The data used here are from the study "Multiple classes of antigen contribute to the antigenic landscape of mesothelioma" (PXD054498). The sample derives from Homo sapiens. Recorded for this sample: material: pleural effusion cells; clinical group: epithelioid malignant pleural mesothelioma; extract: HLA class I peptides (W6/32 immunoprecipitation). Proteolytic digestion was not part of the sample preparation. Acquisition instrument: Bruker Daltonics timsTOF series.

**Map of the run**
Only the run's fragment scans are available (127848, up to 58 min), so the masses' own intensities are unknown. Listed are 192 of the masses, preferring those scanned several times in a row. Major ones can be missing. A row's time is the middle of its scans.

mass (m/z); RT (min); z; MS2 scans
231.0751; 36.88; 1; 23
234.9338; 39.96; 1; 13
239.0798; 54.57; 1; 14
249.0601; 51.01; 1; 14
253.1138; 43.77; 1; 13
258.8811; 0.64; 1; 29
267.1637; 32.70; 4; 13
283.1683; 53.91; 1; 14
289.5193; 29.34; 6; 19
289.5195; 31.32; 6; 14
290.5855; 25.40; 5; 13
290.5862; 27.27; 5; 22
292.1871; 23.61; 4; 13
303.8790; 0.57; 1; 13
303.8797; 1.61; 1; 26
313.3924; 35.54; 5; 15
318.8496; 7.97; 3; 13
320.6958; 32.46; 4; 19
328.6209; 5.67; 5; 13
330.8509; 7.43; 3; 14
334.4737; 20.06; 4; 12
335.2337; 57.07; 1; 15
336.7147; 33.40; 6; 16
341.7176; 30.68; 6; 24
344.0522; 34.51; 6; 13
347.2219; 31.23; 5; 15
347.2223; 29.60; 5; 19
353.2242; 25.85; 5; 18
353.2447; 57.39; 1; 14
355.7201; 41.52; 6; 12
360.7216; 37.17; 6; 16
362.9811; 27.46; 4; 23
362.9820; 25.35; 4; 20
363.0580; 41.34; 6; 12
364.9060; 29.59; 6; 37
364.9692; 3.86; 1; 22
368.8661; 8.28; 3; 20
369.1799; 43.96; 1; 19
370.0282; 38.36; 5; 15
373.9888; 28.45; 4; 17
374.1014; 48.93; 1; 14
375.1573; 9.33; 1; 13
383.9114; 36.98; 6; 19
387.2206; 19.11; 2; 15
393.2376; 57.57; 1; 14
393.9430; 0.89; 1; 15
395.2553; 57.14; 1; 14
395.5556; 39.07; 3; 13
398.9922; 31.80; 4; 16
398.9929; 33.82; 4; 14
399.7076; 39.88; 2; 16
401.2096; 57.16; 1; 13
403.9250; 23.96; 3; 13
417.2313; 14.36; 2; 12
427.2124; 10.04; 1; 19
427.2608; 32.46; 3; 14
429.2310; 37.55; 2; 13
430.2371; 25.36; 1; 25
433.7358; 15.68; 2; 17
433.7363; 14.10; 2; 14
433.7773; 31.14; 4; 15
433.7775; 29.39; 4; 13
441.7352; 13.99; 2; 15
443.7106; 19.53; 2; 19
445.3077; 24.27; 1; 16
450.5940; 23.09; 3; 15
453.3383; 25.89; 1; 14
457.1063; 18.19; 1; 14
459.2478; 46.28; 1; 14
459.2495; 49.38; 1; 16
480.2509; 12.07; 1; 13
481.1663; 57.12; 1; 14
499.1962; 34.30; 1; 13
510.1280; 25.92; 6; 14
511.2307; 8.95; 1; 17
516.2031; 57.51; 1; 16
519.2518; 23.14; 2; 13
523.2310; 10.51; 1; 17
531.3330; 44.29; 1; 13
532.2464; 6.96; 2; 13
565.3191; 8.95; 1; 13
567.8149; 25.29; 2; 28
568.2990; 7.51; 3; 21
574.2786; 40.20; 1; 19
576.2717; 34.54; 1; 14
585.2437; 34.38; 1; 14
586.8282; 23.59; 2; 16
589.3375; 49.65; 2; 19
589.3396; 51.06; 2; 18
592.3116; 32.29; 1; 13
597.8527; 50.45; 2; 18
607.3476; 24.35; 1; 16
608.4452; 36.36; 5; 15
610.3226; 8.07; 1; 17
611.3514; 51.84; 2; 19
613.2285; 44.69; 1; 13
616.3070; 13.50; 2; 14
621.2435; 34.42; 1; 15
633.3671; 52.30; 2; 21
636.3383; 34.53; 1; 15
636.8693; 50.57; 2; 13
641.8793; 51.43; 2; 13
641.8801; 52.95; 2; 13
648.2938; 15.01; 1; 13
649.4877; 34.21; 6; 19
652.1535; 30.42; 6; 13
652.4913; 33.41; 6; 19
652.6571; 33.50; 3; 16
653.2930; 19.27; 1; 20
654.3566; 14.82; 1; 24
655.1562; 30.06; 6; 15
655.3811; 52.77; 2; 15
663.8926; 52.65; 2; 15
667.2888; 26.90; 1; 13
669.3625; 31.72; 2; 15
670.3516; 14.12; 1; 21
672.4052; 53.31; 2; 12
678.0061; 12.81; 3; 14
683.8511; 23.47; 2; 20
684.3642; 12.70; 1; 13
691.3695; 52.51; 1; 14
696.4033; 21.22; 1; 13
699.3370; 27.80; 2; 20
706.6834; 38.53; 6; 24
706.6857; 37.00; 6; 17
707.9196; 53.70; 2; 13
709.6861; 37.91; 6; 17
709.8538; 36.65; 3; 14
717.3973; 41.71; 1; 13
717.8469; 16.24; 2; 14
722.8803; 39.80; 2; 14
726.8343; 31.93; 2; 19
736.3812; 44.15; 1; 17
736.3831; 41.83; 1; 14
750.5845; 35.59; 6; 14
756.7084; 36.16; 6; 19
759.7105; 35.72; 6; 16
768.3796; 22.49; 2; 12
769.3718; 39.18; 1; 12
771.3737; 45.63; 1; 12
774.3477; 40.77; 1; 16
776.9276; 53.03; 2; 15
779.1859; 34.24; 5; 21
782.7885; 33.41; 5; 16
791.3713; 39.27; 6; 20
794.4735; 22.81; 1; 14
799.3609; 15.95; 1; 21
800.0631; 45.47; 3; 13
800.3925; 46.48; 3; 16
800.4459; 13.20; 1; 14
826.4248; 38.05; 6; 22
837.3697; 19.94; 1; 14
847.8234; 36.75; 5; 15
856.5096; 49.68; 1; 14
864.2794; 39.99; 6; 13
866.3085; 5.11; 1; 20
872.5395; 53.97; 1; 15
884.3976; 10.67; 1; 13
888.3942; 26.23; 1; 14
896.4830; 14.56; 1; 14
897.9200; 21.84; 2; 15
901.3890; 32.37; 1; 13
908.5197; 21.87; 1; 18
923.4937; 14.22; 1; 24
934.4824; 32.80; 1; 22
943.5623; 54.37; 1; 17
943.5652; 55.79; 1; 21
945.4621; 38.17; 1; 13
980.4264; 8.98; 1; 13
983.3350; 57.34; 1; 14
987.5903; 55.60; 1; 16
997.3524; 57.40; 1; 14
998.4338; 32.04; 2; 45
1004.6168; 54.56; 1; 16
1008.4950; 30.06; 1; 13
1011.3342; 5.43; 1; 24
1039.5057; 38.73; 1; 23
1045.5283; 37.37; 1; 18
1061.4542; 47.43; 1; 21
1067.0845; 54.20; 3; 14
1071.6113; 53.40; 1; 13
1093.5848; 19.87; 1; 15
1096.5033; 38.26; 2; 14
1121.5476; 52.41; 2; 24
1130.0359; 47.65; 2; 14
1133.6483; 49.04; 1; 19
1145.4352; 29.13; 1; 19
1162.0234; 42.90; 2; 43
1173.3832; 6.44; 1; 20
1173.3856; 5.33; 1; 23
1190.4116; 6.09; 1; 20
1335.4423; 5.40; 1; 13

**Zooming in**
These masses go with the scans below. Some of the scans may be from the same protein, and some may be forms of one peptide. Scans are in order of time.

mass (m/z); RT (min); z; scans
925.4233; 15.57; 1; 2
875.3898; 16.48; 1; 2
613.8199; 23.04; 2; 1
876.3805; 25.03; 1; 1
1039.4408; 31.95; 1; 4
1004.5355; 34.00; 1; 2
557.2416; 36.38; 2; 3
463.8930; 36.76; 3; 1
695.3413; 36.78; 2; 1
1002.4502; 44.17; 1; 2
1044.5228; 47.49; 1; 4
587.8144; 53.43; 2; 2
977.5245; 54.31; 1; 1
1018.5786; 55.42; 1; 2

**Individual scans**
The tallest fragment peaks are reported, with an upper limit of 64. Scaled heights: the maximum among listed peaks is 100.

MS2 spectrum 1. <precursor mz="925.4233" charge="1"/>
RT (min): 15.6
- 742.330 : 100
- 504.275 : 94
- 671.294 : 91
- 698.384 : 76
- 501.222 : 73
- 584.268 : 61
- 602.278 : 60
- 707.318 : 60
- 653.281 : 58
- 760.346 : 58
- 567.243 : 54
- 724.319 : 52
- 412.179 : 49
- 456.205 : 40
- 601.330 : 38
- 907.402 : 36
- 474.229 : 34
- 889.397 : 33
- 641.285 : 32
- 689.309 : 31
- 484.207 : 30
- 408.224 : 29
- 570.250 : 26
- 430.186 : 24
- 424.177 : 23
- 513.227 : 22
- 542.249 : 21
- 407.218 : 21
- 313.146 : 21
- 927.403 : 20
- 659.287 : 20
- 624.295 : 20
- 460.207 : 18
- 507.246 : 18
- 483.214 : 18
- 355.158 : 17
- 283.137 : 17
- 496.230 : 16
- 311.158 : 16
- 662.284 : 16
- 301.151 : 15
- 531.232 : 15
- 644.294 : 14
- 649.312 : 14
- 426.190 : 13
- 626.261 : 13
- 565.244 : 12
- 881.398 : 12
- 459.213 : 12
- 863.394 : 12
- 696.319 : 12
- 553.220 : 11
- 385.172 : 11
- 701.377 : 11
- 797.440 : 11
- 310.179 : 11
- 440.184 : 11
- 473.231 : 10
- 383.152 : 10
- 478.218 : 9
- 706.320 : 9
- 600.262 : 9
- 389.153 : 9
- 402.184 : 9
Ions assigned: 496.230 y5 | 624.295 y6 +Q | 430.186 b4 | 501.222 b5 +A | 602.278 b6 +T | 689.309 b7 +S | 760.346 b8 +A | 478.218 y5-H2O | 707.318 y7-H2O | 412.179 b4-H2O | 483.214 b5-H2O | 484.207 b5-NH3 | 584.268 b6-H2O | 671.294 b7-H2O | 742.330 b8-H2O | 473.231 a5 | 907.402 p-H2O | 283.137 int TQA-H2O | 301.151 int TQA
Sequence: AETQATSAF [99%]
Source protein: Retinoblastoma-associated protein (RB1, P06400)

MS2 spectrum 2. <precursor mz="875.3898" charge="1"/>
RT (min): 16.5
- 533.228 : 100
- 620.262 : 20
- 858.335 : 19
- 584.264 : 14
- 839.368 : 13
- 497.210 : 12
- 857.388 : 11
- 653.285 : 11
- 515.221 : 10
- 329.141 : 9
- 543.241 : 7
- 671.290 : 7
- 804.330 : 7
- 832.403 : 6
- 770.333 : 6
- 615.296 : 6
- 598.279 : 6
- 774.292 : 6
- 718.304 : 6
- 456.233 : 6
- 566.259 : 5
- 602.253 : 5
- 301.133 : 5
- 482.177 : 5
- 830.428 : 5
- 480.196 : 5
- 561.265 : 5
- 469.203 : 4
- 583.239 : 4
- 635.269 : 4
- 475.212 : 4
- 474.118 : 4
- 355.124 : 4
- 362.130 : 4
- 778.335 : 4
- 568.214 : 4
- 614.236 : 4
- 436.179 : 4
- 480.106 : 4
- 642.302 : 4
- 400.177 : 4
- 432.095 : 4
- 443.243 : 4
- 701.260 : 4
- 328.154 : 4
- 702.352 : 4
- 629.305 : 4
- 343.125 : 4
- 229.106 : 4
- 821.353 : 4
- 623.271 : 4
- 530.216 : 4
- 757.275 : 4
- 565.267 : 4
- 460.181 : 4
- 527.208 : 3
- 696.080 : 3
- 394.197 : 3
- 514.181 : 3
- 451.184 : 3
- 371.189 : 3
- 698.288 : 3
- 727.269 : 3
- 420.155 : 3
Ions assigned: 436.179 y4 | 533.228 y5 +P | 620.262 y6 +S | 804.330 y8 +PS | 584.264 b7 | 671.290 b8 +S | 515.221 y5-H2O | 602.253 y6-H2O | 566.259 b7-H2O | 653.285 b8-H2O | 329.141 int SSPG
Sequence: APSSPGSSW [99%]
Source protein: Akirin-1 (AKIRIN1, Q9H9L7)

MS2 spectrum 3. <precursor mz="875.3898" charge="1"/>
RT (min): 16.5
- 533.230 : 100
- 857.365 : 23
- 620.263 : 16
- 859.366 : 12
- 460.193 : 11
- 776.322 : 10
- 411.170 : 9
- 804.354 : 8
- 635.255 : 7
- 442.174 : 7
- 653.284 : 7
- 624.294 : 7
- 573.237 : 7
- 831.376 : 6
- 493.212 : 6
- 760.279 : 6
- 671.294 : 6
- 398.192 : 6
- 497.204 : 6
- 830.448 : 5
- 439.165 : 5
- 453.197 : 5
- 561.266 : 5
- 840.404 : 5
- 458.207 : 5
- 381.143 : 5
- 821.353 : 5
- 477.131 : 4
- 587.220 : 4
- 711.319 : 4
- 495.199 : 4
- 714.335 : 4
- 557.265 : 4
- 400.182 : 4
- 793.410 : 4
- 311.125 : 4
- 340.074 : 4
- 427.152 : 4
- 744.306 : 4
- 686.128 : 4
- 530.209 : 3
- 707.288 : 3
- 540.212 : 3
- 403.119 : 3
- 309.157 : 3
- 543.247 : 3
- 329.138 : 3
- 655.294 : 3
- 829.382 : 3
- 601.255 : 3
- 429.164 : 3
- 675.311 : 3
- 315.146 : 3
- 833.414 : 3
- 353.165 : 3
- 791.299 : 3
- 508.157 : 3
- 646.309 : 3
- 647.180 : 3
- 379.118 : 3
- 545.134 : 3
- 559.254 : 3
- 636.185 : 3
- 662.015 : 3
The same precursor as scan 2 and at about the same time. The peaks in common include scan 2's b8, y5 and y6.
Ions assigned: 533.230 y5 | 620.263 y6 +S | 707.288 y7 +S | 804.354 y8 +P | 671.294 b8 | 653.284 b8-H2O | 857.365 p-H2O | 329.138 int SSPG
Sequence: APSSPGSSW [99%]
Source protein: Akirin-1 (AKIRIN1, Q9H9L7)

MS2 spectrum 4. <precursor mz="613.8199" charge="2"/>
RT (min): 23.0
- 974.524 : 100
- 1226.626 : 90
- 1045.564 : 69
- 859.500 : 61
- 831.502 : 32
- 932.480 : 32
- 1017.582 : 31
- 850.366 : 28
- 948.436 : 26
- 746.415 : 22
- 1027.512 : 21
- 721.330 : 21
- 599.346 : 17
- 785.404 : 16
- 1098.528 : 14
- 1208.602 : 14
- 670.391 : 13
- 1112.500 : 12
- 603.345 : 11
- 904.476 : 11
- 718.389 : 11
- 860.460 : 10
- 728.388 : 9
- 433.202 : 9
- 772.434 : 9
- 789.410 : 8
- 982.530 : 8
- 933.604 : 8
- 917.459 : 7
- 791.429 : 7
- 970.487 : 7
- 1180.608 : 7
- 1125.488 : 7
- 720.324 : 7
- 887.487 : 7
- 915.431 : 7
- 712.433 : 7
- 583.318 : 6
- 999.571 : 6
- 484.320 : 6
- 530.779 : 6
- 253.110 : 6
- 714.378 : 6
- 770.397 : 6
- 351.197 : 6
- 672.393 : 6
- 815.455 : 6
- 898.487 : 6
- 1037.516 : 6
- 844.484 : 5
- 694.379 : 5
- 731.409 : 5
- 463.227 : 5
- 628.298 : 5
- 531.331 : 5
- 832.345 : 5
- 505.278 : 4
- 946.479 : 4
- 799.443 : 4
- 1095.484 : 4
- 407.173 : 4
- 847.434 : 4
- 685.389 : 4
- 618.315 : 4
Ions assigned: 628.298 y5 | 970.487 y8 +KVD | 1098.528 y9 +Q | 484.320 b4 | 599.346 b5 +D | 746.415 b6 +F | 859.500 b7 +I | 974.524 b8 +D | 1045.564 b9 +A | 831.502 a7 | 1226.626 p
Sequence: KQKVDFIDAY [99%]
Source protein: Tetratricopeptide repeat protein 13 (TTC13, Q8NBP0)

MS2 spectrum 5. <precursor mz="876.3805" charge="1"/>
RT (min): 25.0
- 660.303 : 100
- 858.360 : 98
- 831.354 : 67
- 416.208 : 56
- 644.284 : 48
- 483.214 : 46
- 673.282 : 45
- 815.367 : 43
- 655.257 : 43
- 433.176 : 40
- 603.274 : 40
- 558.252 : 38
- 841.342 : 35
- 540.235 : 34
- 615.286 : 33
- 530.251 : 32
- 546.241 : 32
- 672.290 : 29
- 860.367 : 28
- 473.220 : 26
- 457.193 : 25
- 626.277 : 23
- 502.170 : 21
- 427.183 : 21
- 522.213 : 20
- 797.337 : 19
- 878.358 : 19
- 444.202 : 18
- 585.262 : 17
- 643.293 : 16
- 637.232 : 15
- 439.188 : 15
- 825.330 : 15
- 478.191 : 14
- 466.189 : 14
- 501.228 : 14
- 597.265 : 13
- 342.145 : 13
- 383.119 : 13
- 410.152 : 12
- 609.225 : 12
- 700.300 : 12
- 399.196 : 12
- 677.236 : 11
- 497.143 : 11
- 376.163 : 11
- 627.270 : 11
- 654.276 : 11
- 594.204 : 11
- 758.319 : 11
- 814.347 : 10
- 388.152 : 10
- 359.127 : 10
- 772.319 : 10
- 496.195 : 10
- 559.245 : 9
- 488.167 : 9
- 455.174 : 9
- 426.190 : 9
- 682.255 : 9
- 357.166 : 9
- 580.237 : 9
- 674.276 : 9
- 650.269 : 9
Ions assigned: 376.163 y3 +GNW | 433.176 y4 +G | 546.241 y5 +L | 603.274 y6 +G | 660.303 y7 +G | 444.202 b5 | 501.228 b6 +G | 558.252 b7 +G | 672.290 b8 +N | 643.293 y7-NH3 | 772.319 y8-NH3 | 426.190 b5-H2O | 483.214 b6-H2O | 540.235 b7-H2O | 654.276 b8-H2O | 655.257 b8-NH3 | 416.208 a5 | 530.251 a7 | 858.360 p-H2O
Sequence: SEGGLGGNW [99%]
Source protein: Cation-independent mannose-6-phosphate receptor (IGF2R, P11717)

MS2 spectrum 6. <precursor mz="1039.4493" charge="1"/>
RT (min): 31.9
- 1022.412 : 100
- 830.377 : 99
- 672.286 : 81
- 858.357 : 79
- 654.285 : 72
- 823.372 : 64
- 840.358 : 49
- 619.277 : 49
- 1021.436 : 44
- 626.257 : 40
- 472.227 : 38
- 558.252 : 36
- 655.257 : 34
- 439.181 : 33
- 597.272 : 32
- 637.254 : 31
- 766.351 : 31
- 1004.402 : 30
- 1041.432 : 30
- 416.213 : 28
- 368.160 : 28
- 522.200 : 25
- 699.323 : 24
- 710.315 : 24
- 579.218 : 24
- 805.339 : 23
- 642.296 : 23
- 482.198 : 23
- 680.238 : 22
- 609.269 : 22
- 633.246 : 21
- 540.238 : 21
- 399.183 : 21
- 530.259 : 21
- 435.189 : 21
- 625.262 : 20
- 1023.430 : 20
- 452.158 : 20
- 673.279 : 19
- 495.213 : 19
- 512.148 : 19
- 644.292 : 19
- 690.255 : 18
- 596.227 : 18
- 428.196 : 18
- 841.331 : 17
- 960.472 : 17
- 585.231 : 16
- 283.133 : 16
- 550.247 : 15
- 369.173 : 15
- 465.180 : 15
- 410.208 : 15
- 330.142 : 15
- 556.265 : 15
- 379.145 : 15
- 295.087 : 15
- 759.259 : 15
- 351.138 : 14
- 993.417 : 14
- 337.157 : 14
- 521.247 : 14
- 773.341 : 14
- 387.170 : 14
Compared with scan 5, this peptide measures about 163.07 Da heavier. Recurring here: scan 5's b7 and b8. Shifted by that mass: that scan's y6 to 766.351 (y7 here), y7 to 823.372 (y8 here).
Ions assigned: 368.160 y2 +WY | 482.198 y3 +N | 596.227 y5 +GG | 766.351 y7 +GL | 823.372 y8 +G | 558.252 b7 | 672.286 b8 +N | 858.357 b9 +W | 579.218 y5-NH3 | 540.238 b7-H2O | 654.285 b8-H2O | 655.257 b8-NH3 | 840.358 b9-H2O | 841.331 b9-NH3 | 530.259 a7 | 644.292 a8 | 830.377 a9 | 1021.436 p-H2O | 1022.412 p-NH3 | 673.279 b8 13C | 1023.430 p-NH3 13C
Sequence: SEGGLGGNWY [99%]
Source protein: Cation-independent mannose-6-phosphate receptor (IGF2R, P11717)

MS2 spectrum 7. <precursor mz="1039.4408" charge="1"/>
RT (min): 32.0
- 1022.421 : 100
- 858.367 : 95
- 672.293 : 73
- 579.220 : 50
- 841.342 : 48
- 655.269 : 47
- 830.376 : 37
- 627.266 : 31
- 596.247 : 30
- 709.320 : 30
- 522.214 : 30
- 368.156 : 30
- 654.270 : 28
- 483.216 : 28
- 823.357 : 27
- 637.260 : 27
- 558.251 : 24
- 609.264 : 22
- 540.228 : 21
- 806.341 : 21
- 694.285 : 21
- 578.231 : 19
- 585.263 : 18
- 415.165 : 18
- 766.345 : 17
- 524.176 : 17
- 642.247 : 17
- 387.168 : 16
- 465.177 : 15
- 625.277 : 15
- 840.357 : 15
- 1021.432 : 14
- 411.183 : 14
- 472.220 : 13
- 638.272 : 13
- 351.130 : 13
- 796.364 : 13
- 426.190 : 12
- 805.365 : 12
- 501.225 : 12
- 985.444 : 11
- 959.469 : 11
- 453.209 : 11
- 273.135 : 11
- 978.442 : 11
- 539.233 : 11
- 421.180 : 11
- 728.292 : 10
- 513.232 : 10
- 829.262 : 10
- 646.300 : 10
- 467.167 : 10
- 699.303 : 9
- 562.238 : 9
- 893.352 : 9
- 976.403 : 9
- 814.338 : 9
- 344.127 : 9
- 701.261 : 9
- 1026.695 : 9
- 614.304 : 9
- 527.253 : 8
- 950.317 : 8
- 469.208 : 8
The same precursor as scan 6 and at about the same time. The peaks in common include that scan's b7, b8, b9, y2, y7 and y8.
Ions assigned: 368.156 y2 +WY | 539.233 y4 +GN | 596.247 y5 +G | 709.320 y6 +L | 766.345 y7 +G | 823.357 y8 +G | 501.225 b6 | 558.251 b7 +G | 672.293 b8 +N | 858.367 b9 +W | 579.220 y5-NH3 | 806.341 y8-NH3 | 426.190 b5-H2O | 483.216 b6-H2O | 540.228 b7-H2O | 654.270 b8-H2O | 655.269 b8-NH3 | 840.357 b9-H2O | 841.342 b9-NH3 | 830.376 a9 | 1021.432 p-H2O | 1022.421 p-NH3 | 415.165 int GGNW
Sequence: SEGGLGGNWY [99%]
Source protein: Cation-independent mannose-6-phosphate receptor (IGF2R, P11717)

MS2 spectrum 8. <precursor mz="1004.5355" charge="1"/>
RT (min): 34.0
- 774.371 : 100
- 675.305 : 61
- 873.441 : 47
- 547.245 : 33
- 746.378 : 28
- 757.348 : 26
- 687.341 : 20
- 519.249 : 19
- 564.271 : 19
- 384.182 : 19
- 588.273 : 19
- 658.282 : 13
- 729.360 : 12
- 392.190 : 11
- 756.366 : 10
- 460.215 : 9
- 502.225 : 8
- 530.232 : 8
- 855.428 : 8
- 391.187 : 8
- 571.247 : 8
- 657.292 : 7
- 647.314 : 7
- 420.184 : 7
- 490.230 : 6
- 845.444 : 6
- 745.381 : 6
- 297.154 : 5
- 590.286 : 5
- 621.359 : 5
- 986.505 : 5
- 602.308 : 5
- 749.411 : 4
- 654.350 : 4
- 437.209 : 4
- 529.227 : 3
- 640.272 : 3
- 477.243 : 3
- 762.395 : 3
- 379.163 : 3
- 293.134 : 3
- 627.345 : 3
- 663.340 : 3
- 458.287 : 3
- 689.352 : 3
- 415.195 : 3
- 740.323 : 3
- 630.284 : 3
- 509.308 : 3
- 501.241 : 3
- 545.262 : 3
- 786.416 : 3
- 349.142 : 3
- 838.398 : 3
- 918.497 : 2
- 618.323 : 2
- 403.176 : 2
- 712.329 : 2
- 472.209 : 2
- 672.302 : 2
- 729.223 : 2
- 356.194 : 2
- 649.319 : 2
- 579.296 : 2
Ions assigned: 458.287 y4 | 621.359 y5 +Y | 749.411 y6 +Q | 384.182 b4 | 547.245 b5 +Y | 675.305 b6 +Q | 774.371 b7 +V | 873.441 b8 +V | 529.227 b5-H2O | 657.292 b6-H2O | 658.282 b6-NH3 | 756.366 b7-H2O | 757.348 b7-NH3 | 855.428 b8-H2O | 356.194 a4 | 519.249 a5 | 647.314 a6 | 746.378 a7 | 845.444 a8 | 986.505 p-H2O | 297.154 int PAQ | 391.187 int YQV | 420.184 int QYQ | 460.215 int PAQY | 588.273 int PAQYQ | 687.341 int PAQYQV
Sequence: SPAQYQVVL [99%]
Source protein: Nicotinate phosphoribosyltransferase (NAPRT, Q6XQN6)

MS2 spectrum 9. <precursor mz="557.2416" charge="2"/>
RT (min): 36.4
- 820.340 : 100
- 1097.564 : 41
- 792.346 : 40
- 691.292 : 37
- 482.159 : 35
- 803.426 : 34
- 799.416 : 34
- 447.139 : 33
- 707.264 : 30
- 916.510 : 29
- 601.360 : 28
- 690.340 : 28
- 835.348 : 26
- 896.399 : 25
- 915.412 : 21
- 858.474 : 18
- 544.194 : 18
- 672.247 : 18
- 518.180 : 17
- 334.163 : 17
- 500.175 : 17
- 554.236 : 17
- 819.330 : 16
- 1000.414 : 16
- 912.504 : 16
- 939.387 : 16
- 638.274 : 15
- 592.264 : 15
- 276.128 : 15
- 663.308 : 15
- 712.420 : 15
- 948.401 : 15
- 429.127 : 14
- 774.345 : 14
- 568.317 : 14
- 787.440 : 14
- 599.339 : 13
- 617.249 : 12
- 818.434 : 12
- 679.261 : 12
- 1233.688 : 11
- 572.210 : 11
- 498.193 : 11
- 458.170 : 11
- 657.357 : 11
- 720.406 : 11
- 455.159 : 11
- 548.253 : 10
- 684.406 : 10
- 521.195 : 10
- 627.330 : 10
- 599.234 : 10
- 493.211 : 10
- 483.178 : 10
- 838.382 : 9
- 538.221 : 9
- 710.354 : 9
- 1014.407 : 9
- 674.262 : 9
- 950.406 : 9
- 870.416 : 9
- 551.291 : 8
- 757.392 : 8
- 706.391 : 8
Ions assigned: 617.249 y6 | 334.163 b2 +WF | 554.236 b4 +YG | 691.292 b5 +H | 792.346 b6 +T | 599.234 y6-H2O | 774.345 b6-H2O | 663.308 a5 | 548.253 p-H2O++
Sequence: WFYGHTSCL [80%]; else other [20%]
Source protein: Otogelin-like protein (OTOGL, Q3ZCN5), if the peptide is right

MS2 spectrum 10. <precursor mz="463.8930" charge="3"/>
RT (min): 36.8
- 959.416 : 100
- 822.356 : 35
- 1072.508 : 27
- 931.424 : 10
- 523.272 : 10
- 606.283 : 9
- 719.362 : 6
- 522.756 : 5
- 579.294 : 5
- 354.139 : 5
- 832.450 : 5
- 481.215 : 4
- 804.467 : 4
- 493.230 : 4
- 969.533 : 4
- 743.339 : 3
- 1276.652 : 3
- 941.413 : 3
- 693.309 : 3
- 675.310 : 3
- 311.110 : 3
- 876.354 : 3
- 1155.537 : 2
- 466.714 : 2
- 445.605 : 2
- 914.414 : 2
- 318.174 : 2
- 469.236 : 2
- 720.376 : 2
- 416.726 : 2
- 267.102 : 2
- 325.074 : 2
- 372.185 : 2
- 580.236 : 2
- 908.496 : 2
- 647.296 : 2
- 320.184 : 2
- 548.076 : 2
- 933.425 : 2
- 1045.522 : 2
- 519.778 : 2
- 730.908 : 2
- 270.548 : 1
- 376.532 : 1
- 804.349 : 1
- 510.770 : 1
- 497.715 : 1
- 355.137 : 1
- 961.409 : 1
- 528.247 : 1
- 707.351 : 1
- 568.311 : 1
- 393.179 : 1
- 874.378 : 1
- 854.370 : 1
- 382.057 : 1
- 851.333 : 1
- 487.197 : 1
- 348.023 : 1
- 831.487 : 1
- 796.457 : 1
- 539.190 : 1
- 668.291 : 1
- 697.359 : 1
Ions assigned: 318.174 y2 +IW | 568.311 y4 +HI | 697.359 y5 +E | 354.139 b3 +SEH | 580.236 b5 +PE | 693.309 b6 +L | 822.356 b7 +E | 959.416 b8 +H | 1072.508 b9 +I | 675.310 b6-H2O | 804.349 b7-H2O | 941.413 b8-H2O | 931.424 a8 | 267.102 int EH | 606.283 int PELEH | 719.362 int PELEHI | 355.137 b3 13C | 720.376 int PELEHI 13C
Sequence: SEHPELEHIIW [99%]
Source protein: Retinoblastoma-associated protein (RB1, P06400)

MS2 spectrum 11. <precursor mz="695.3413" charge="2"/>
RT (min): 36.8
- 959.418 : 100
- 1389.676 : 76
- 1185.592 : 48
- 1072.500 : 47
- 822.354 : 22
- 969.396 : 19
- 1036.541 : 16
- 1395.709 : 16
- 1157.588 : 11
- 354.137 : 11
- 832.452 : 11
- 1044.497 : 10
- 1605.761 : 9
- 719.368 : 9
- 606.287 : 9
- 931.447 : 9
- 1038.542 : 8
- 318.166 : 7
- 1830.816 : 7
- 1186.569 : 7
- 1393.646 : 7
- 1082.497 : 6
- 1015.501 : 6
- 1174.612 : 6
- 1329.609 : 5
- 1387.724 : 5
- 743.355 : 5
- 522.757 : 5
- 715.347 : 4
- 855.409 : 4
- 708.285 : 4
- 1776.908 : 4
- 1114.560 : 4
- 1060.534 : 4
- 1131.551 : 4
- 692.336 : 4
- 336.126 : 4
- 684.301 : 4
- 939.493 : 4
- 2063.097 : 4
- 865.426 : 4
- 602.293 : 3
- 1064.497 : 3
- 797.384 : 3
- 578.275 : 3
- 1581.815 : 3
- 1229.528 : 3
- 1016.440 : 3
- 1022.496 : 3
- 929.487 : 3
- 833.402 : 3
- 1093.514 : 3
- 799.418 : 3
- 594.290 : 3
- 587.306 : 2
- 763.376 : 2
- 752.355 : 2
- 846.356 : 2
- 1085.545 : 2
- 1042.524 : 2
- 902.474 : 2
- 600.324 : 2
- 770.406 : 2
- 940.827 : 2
The same neutral mass as scan 10, at another charge and at about the same time. Shared peaks include scan 10's b3, b7, b8 and b9.
Ions assigned: 939.493 y7 | 1036.541 y8 +P | 587.306 y9++ +H | 354.137 b3 +SEH | 822.354 b7 | 959.418 b8 +H | 1072.500 b9 +I | 1185.592 b10 +I | 336.126 b3-H2O | 1044.497 a9 | 1157.588 a10 | 1389.676 p | 606.287 int PELEH | 719.368 int PELEHI
Sequence: SEHPELEHIIW [99%]
Source protein: Retinoblastoma-associated protein (RB1, P06400)

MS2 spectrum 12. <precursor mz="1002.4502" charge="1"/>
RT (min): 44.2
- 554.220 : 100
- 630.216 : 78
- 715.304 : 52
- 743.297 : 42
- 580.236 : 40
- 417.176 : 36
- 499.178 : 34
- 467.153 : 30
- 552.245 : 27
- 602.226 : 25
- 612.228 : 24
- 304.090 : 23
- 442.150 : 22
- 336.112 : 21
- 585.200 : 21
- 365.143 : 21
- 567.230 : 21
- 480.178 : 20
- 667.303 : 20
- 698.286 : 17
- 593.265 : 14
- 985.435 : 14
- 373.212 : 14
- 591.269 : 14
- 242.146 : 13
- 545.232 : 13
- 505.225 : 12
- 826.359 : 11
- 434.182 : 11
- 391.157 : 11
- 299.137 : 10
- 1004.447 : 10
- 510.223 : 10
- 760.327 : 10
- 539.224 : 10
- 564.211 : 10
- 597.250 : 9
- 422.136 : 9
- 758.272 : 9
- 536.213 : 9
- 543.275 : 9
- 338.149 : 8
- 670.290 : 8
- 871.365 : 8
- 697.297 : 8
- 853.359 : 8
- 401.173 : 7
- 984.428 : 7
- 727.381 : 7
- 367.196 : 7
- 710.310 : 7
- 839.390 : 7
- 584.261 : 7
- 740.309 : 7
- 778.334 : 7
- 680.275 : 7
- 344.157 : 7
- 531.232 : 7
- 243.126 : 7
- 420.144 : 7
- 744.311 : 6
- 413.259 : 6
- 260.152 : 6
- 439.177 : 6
Ions assigned: 260.152 y2 +QL | 839.390 y7 | 442.150 b3 +YYD | 499.178 b4 +G | 630.216 b5 +M | 743.297 b6 +I | 871.365 b7 +Q | 242.146 y2-H2O | 853.359 b7-H2O | 299.137 a2 | 602.226 a5 | 715.304 a6 | 984.428 p-H2O | 985.435 p-NH3 | 304.090 int DGM | 336.112 int YDG | 417.176 int DGMI | 467.153 int YDGM | 744.311 b6 13C
Sequence: YYDGMIQL [99%]
Source protein: Cation-independent mannose-6-phosphate receptor (IGF2R, P11717)

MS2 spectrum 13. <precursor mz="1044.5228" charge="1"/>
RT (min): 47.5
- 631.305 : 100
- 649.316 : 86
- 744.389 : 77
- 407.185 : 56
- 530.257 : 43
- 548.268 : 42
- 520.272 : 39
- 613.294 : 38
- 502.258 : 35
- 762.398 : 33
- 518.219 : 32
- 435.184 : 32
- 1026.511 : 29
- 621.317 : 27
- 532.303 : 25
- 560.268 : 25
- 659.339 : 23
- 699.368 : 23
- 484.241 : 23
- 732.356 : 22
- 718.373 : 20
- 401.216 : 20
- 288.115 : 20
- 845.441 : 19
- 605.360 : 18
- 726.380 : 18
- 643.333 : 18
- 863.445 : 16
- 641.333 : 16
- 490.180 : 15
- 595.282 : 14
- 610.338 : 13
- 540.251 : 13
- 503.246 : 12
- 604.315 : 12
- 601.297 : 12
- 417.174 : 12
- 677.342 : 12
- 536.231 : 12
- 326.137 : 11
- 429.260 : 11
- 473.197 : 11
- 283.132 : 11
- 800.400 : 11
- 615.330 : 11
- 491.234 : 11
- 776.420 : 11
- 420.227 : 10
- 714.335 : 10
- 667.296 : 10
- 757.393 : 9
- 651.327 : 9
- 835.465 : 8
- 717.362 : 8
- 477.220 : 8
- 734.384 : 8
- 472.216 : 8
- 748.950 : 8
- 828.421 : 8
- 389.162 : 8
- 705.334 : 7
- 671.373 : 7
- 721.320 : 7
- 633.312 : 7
Ions assigned: 610.338 y5 | 288.115 b3 +TEG | 435.184 b4 +F | 548.268 b5 +I | 649.316 b6 +T | 762.398 b7 +L | 863.445 b8 +T | 417.174 b4-H2O | 530.257 b5-H2O | 631.305 b6-H2O | 744.389 b7-H2O | 845.441 b8-H2O | 407.185 a4 | 520.272 a5 | 621.317 a6 | 1026.511 p-H2O
Sequence: TEGFITLTY [99%]
Source protein: Cation-independent mannose-6-phosphate receptor (IGF2R, P11717)

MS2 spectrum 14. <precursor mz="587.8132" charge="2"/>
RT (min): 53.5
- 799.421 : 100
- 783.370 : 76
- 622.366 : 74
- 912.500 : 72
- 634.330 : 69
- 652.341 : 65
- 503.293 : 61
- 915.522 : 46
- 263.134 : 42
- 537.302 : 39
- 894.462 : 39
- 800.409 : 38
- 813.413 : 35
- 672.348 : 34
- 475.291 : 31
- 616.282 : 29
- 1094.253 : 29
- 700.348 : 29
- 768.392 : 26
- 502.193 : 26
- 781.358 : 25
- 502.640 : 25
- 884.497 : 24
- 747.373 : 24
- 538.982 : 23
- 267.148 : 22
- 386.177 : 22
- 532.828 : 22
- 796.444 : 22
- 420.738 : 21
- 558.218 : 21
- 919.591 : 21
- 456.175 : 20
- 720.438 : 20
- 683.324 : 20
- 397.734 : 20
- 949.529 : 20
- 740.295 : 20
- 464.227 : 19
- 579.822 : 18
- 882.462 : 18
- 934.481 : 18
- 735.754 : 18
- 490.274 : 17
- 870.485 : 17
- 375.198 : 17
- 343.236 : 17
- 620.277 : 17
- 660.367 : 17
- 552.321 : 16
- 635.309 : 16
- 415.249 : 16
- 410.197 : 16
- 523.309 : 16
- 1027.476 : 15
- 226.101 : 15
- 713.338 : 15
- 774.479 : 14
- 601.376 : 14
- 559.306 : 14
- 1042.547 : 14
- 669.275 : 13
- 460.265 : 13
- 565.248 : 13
Ions assigned: 523.309 y4 | 263.134 b2 +VY | 410.197 b3 +F | 652.341 b5 +KN | 799.421 b6 +F | 912.500 b7 +I | 634.330 b5-H2O | 635.309 b5-NH3 | 894.462 b7-H2O | 884.497 a7 | 375.198 int NFI | 503.293 int KNFI
Sequence: VYFKNFIPF [99%]
Source protein: Retinoblastoma-associated protein (RB1, P06400)

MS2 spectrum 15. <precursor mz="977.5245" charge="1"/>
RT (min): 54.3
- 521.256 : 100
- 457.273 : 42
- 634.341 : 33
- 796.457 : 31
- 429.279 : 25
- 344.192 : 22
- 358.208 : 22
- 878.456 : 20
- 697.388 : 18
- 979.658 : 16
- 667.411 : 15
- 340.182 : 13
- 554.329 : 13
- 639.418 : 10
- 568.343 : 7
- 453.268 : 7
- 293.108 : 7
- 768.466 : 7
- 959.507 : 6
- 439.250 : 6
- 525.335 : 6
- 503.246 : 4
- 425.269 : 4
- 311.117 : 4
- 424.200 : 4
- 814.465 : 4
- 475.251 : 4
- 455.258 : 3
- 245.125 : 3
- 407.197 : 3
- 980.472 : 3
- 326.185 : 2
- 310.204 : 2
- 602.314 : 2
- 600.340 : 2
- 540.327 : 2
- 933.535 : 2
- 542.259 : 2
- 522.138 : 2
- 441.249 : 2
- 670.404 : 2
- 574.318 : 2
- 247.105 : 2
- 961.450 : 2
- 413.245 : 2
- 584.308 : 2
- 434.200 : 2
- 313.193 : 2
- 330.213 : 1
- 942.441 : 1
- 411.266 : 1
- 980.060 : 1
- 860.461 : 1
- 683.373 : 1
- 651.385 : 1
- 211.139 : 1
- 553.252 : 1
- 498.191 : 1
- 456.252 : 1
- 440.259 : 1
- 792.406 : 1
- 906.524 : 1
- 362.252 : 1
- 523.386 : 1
Ions assigned: 311.117 y2 +EY | 424.200 y3 +L | 521.256 y4 +P | 634.341 y5 +L | 878.456 y7 +PF | 344.192 b3 +VPF | 457.273 b4 +L | 554.329 b5 +P | 667.411 b6 +L | 796.457 b7 +E | 293.108 y2-H2O | 503.246 y4-H2O | 860.461 y7-H2O | 429.279 a4 | 639.418 a6 | 768.466 a7 | 959.507 p-H2O | 211.139 int LP | 245.125 int PF | 340.182 int PLE | 358.208 int PFL | 453.268 int LPLE | 455.258 int PFLP | 568.343 int PFLPL | 697.388 int PFLPLE
Sequence: VPFLPLEY [99%]
Source protein: Torsin-1A (TOR1A, O14656)

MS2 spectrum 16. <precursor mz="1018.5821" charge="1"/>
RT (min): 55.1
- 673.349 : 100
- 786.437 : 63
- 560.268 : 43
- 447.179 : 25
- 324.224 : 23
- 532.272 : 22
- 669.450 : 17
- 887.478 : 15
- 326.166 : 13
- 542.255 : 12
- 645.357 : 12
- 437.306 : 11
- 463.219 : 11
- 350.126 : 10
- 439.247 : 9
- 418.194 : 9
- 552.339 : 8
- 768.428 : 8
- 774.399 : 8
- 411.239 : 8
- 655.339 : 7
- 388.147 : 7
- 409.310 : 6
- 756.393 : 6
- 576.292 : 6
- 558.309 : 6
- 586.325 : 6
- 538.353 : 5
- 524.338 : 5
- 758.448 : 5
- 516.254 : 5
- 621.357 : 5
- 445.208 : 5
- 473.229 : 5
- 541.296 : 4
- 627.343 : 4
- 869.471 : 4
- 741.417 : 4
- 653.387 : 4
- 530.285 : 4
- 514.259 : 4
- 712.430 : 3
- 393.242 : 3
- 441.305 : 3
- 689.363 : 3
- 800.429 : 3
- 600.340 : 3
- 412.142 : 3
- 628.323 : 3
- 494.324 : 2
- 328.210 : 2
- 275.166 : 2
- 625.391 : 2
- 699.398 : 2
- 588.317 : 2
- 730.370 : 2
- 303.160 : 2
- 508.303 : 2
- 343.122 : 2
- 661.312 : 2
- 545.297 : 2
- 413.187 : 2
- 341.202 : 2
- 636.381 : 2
Ions assigned: 669.450 y6 | 350.126 b3 +SFD | 447.179 b4 +P | 560.268 b5 +L | 673.349 b6 +L | 786.437 b7 +I | 887.478 b8 +T | 441.305 y4-H2O | 542.255 b5-H2O | 655.339 b6-H2O | 768.428 b7-H2O | 869.471 b8-H2O | 532.272 a5 | 645.357 a6 | 758.448 a7 | 324.224 int PLL | 326.166 int DPL | 437.306 int PLLI | 439.247 int DPLL | 473.229 int FDPL | 538.353 int PLLIT
Sequence: SFDPLLITL [99%]
Source protein: PACRG-like protein (PACRGL, Q8N7B6)

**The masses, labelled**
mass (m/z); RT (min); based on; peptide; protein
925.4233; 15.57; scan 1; AETQATSAF; RB1
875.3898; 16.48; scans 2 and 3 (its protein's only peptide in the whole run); APSSPGSSW; AKIRIN1 (rests on one peptide)
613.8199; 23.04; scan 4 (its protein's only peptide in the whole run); KQKVDFIDAY; TTC13 (rests on one peptide)
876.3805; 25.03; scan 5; SEGGLGGNW; IGF2R
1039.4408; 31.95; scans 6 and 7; SEGGLGGNWY; IGF2R
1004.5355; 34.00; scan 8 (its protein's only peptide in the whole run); SPAQYQVVL; NAPRT (rests on one peptide)
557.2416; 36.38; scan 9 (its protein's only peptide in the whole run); WFYGHTSCL (uncertain); OTOGL, if the peptide is right (rests on one peptide)
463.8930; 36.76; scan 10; SEHPELEHIIW; RB1
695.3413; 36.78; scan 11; SEHPELEHIIW; RB1
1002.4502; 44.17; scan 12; YYDGMIQL; IGF2R
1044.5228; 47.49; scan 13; TEGFITLTY; IGF2R
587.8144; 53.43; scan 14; VYFKNFIPF; RB1
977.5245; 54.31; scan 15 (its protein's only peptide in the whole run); VPFLPLEY; TOR1A (rests on one peptide)
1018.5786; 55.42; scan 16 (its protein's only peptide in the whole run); SFDPLLITL; PACRGL (rests on one peptide)

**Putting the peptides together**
- Scans 1, 10, 11 and 14: 3 peptides of Retinoblastoma-associated protein (RB1, P06400). These scans cover residues 291-299, 628-636 and 671-681 of its 928 residues.
- Scans 5, 6, 7, 12 and 13: 4 peptides of Cation-independent mannose-6-phosphate receptor (IGF2R, P11717). These scans cover residues 700-707, 786-795 and 1015-1023 of its 2491 residues.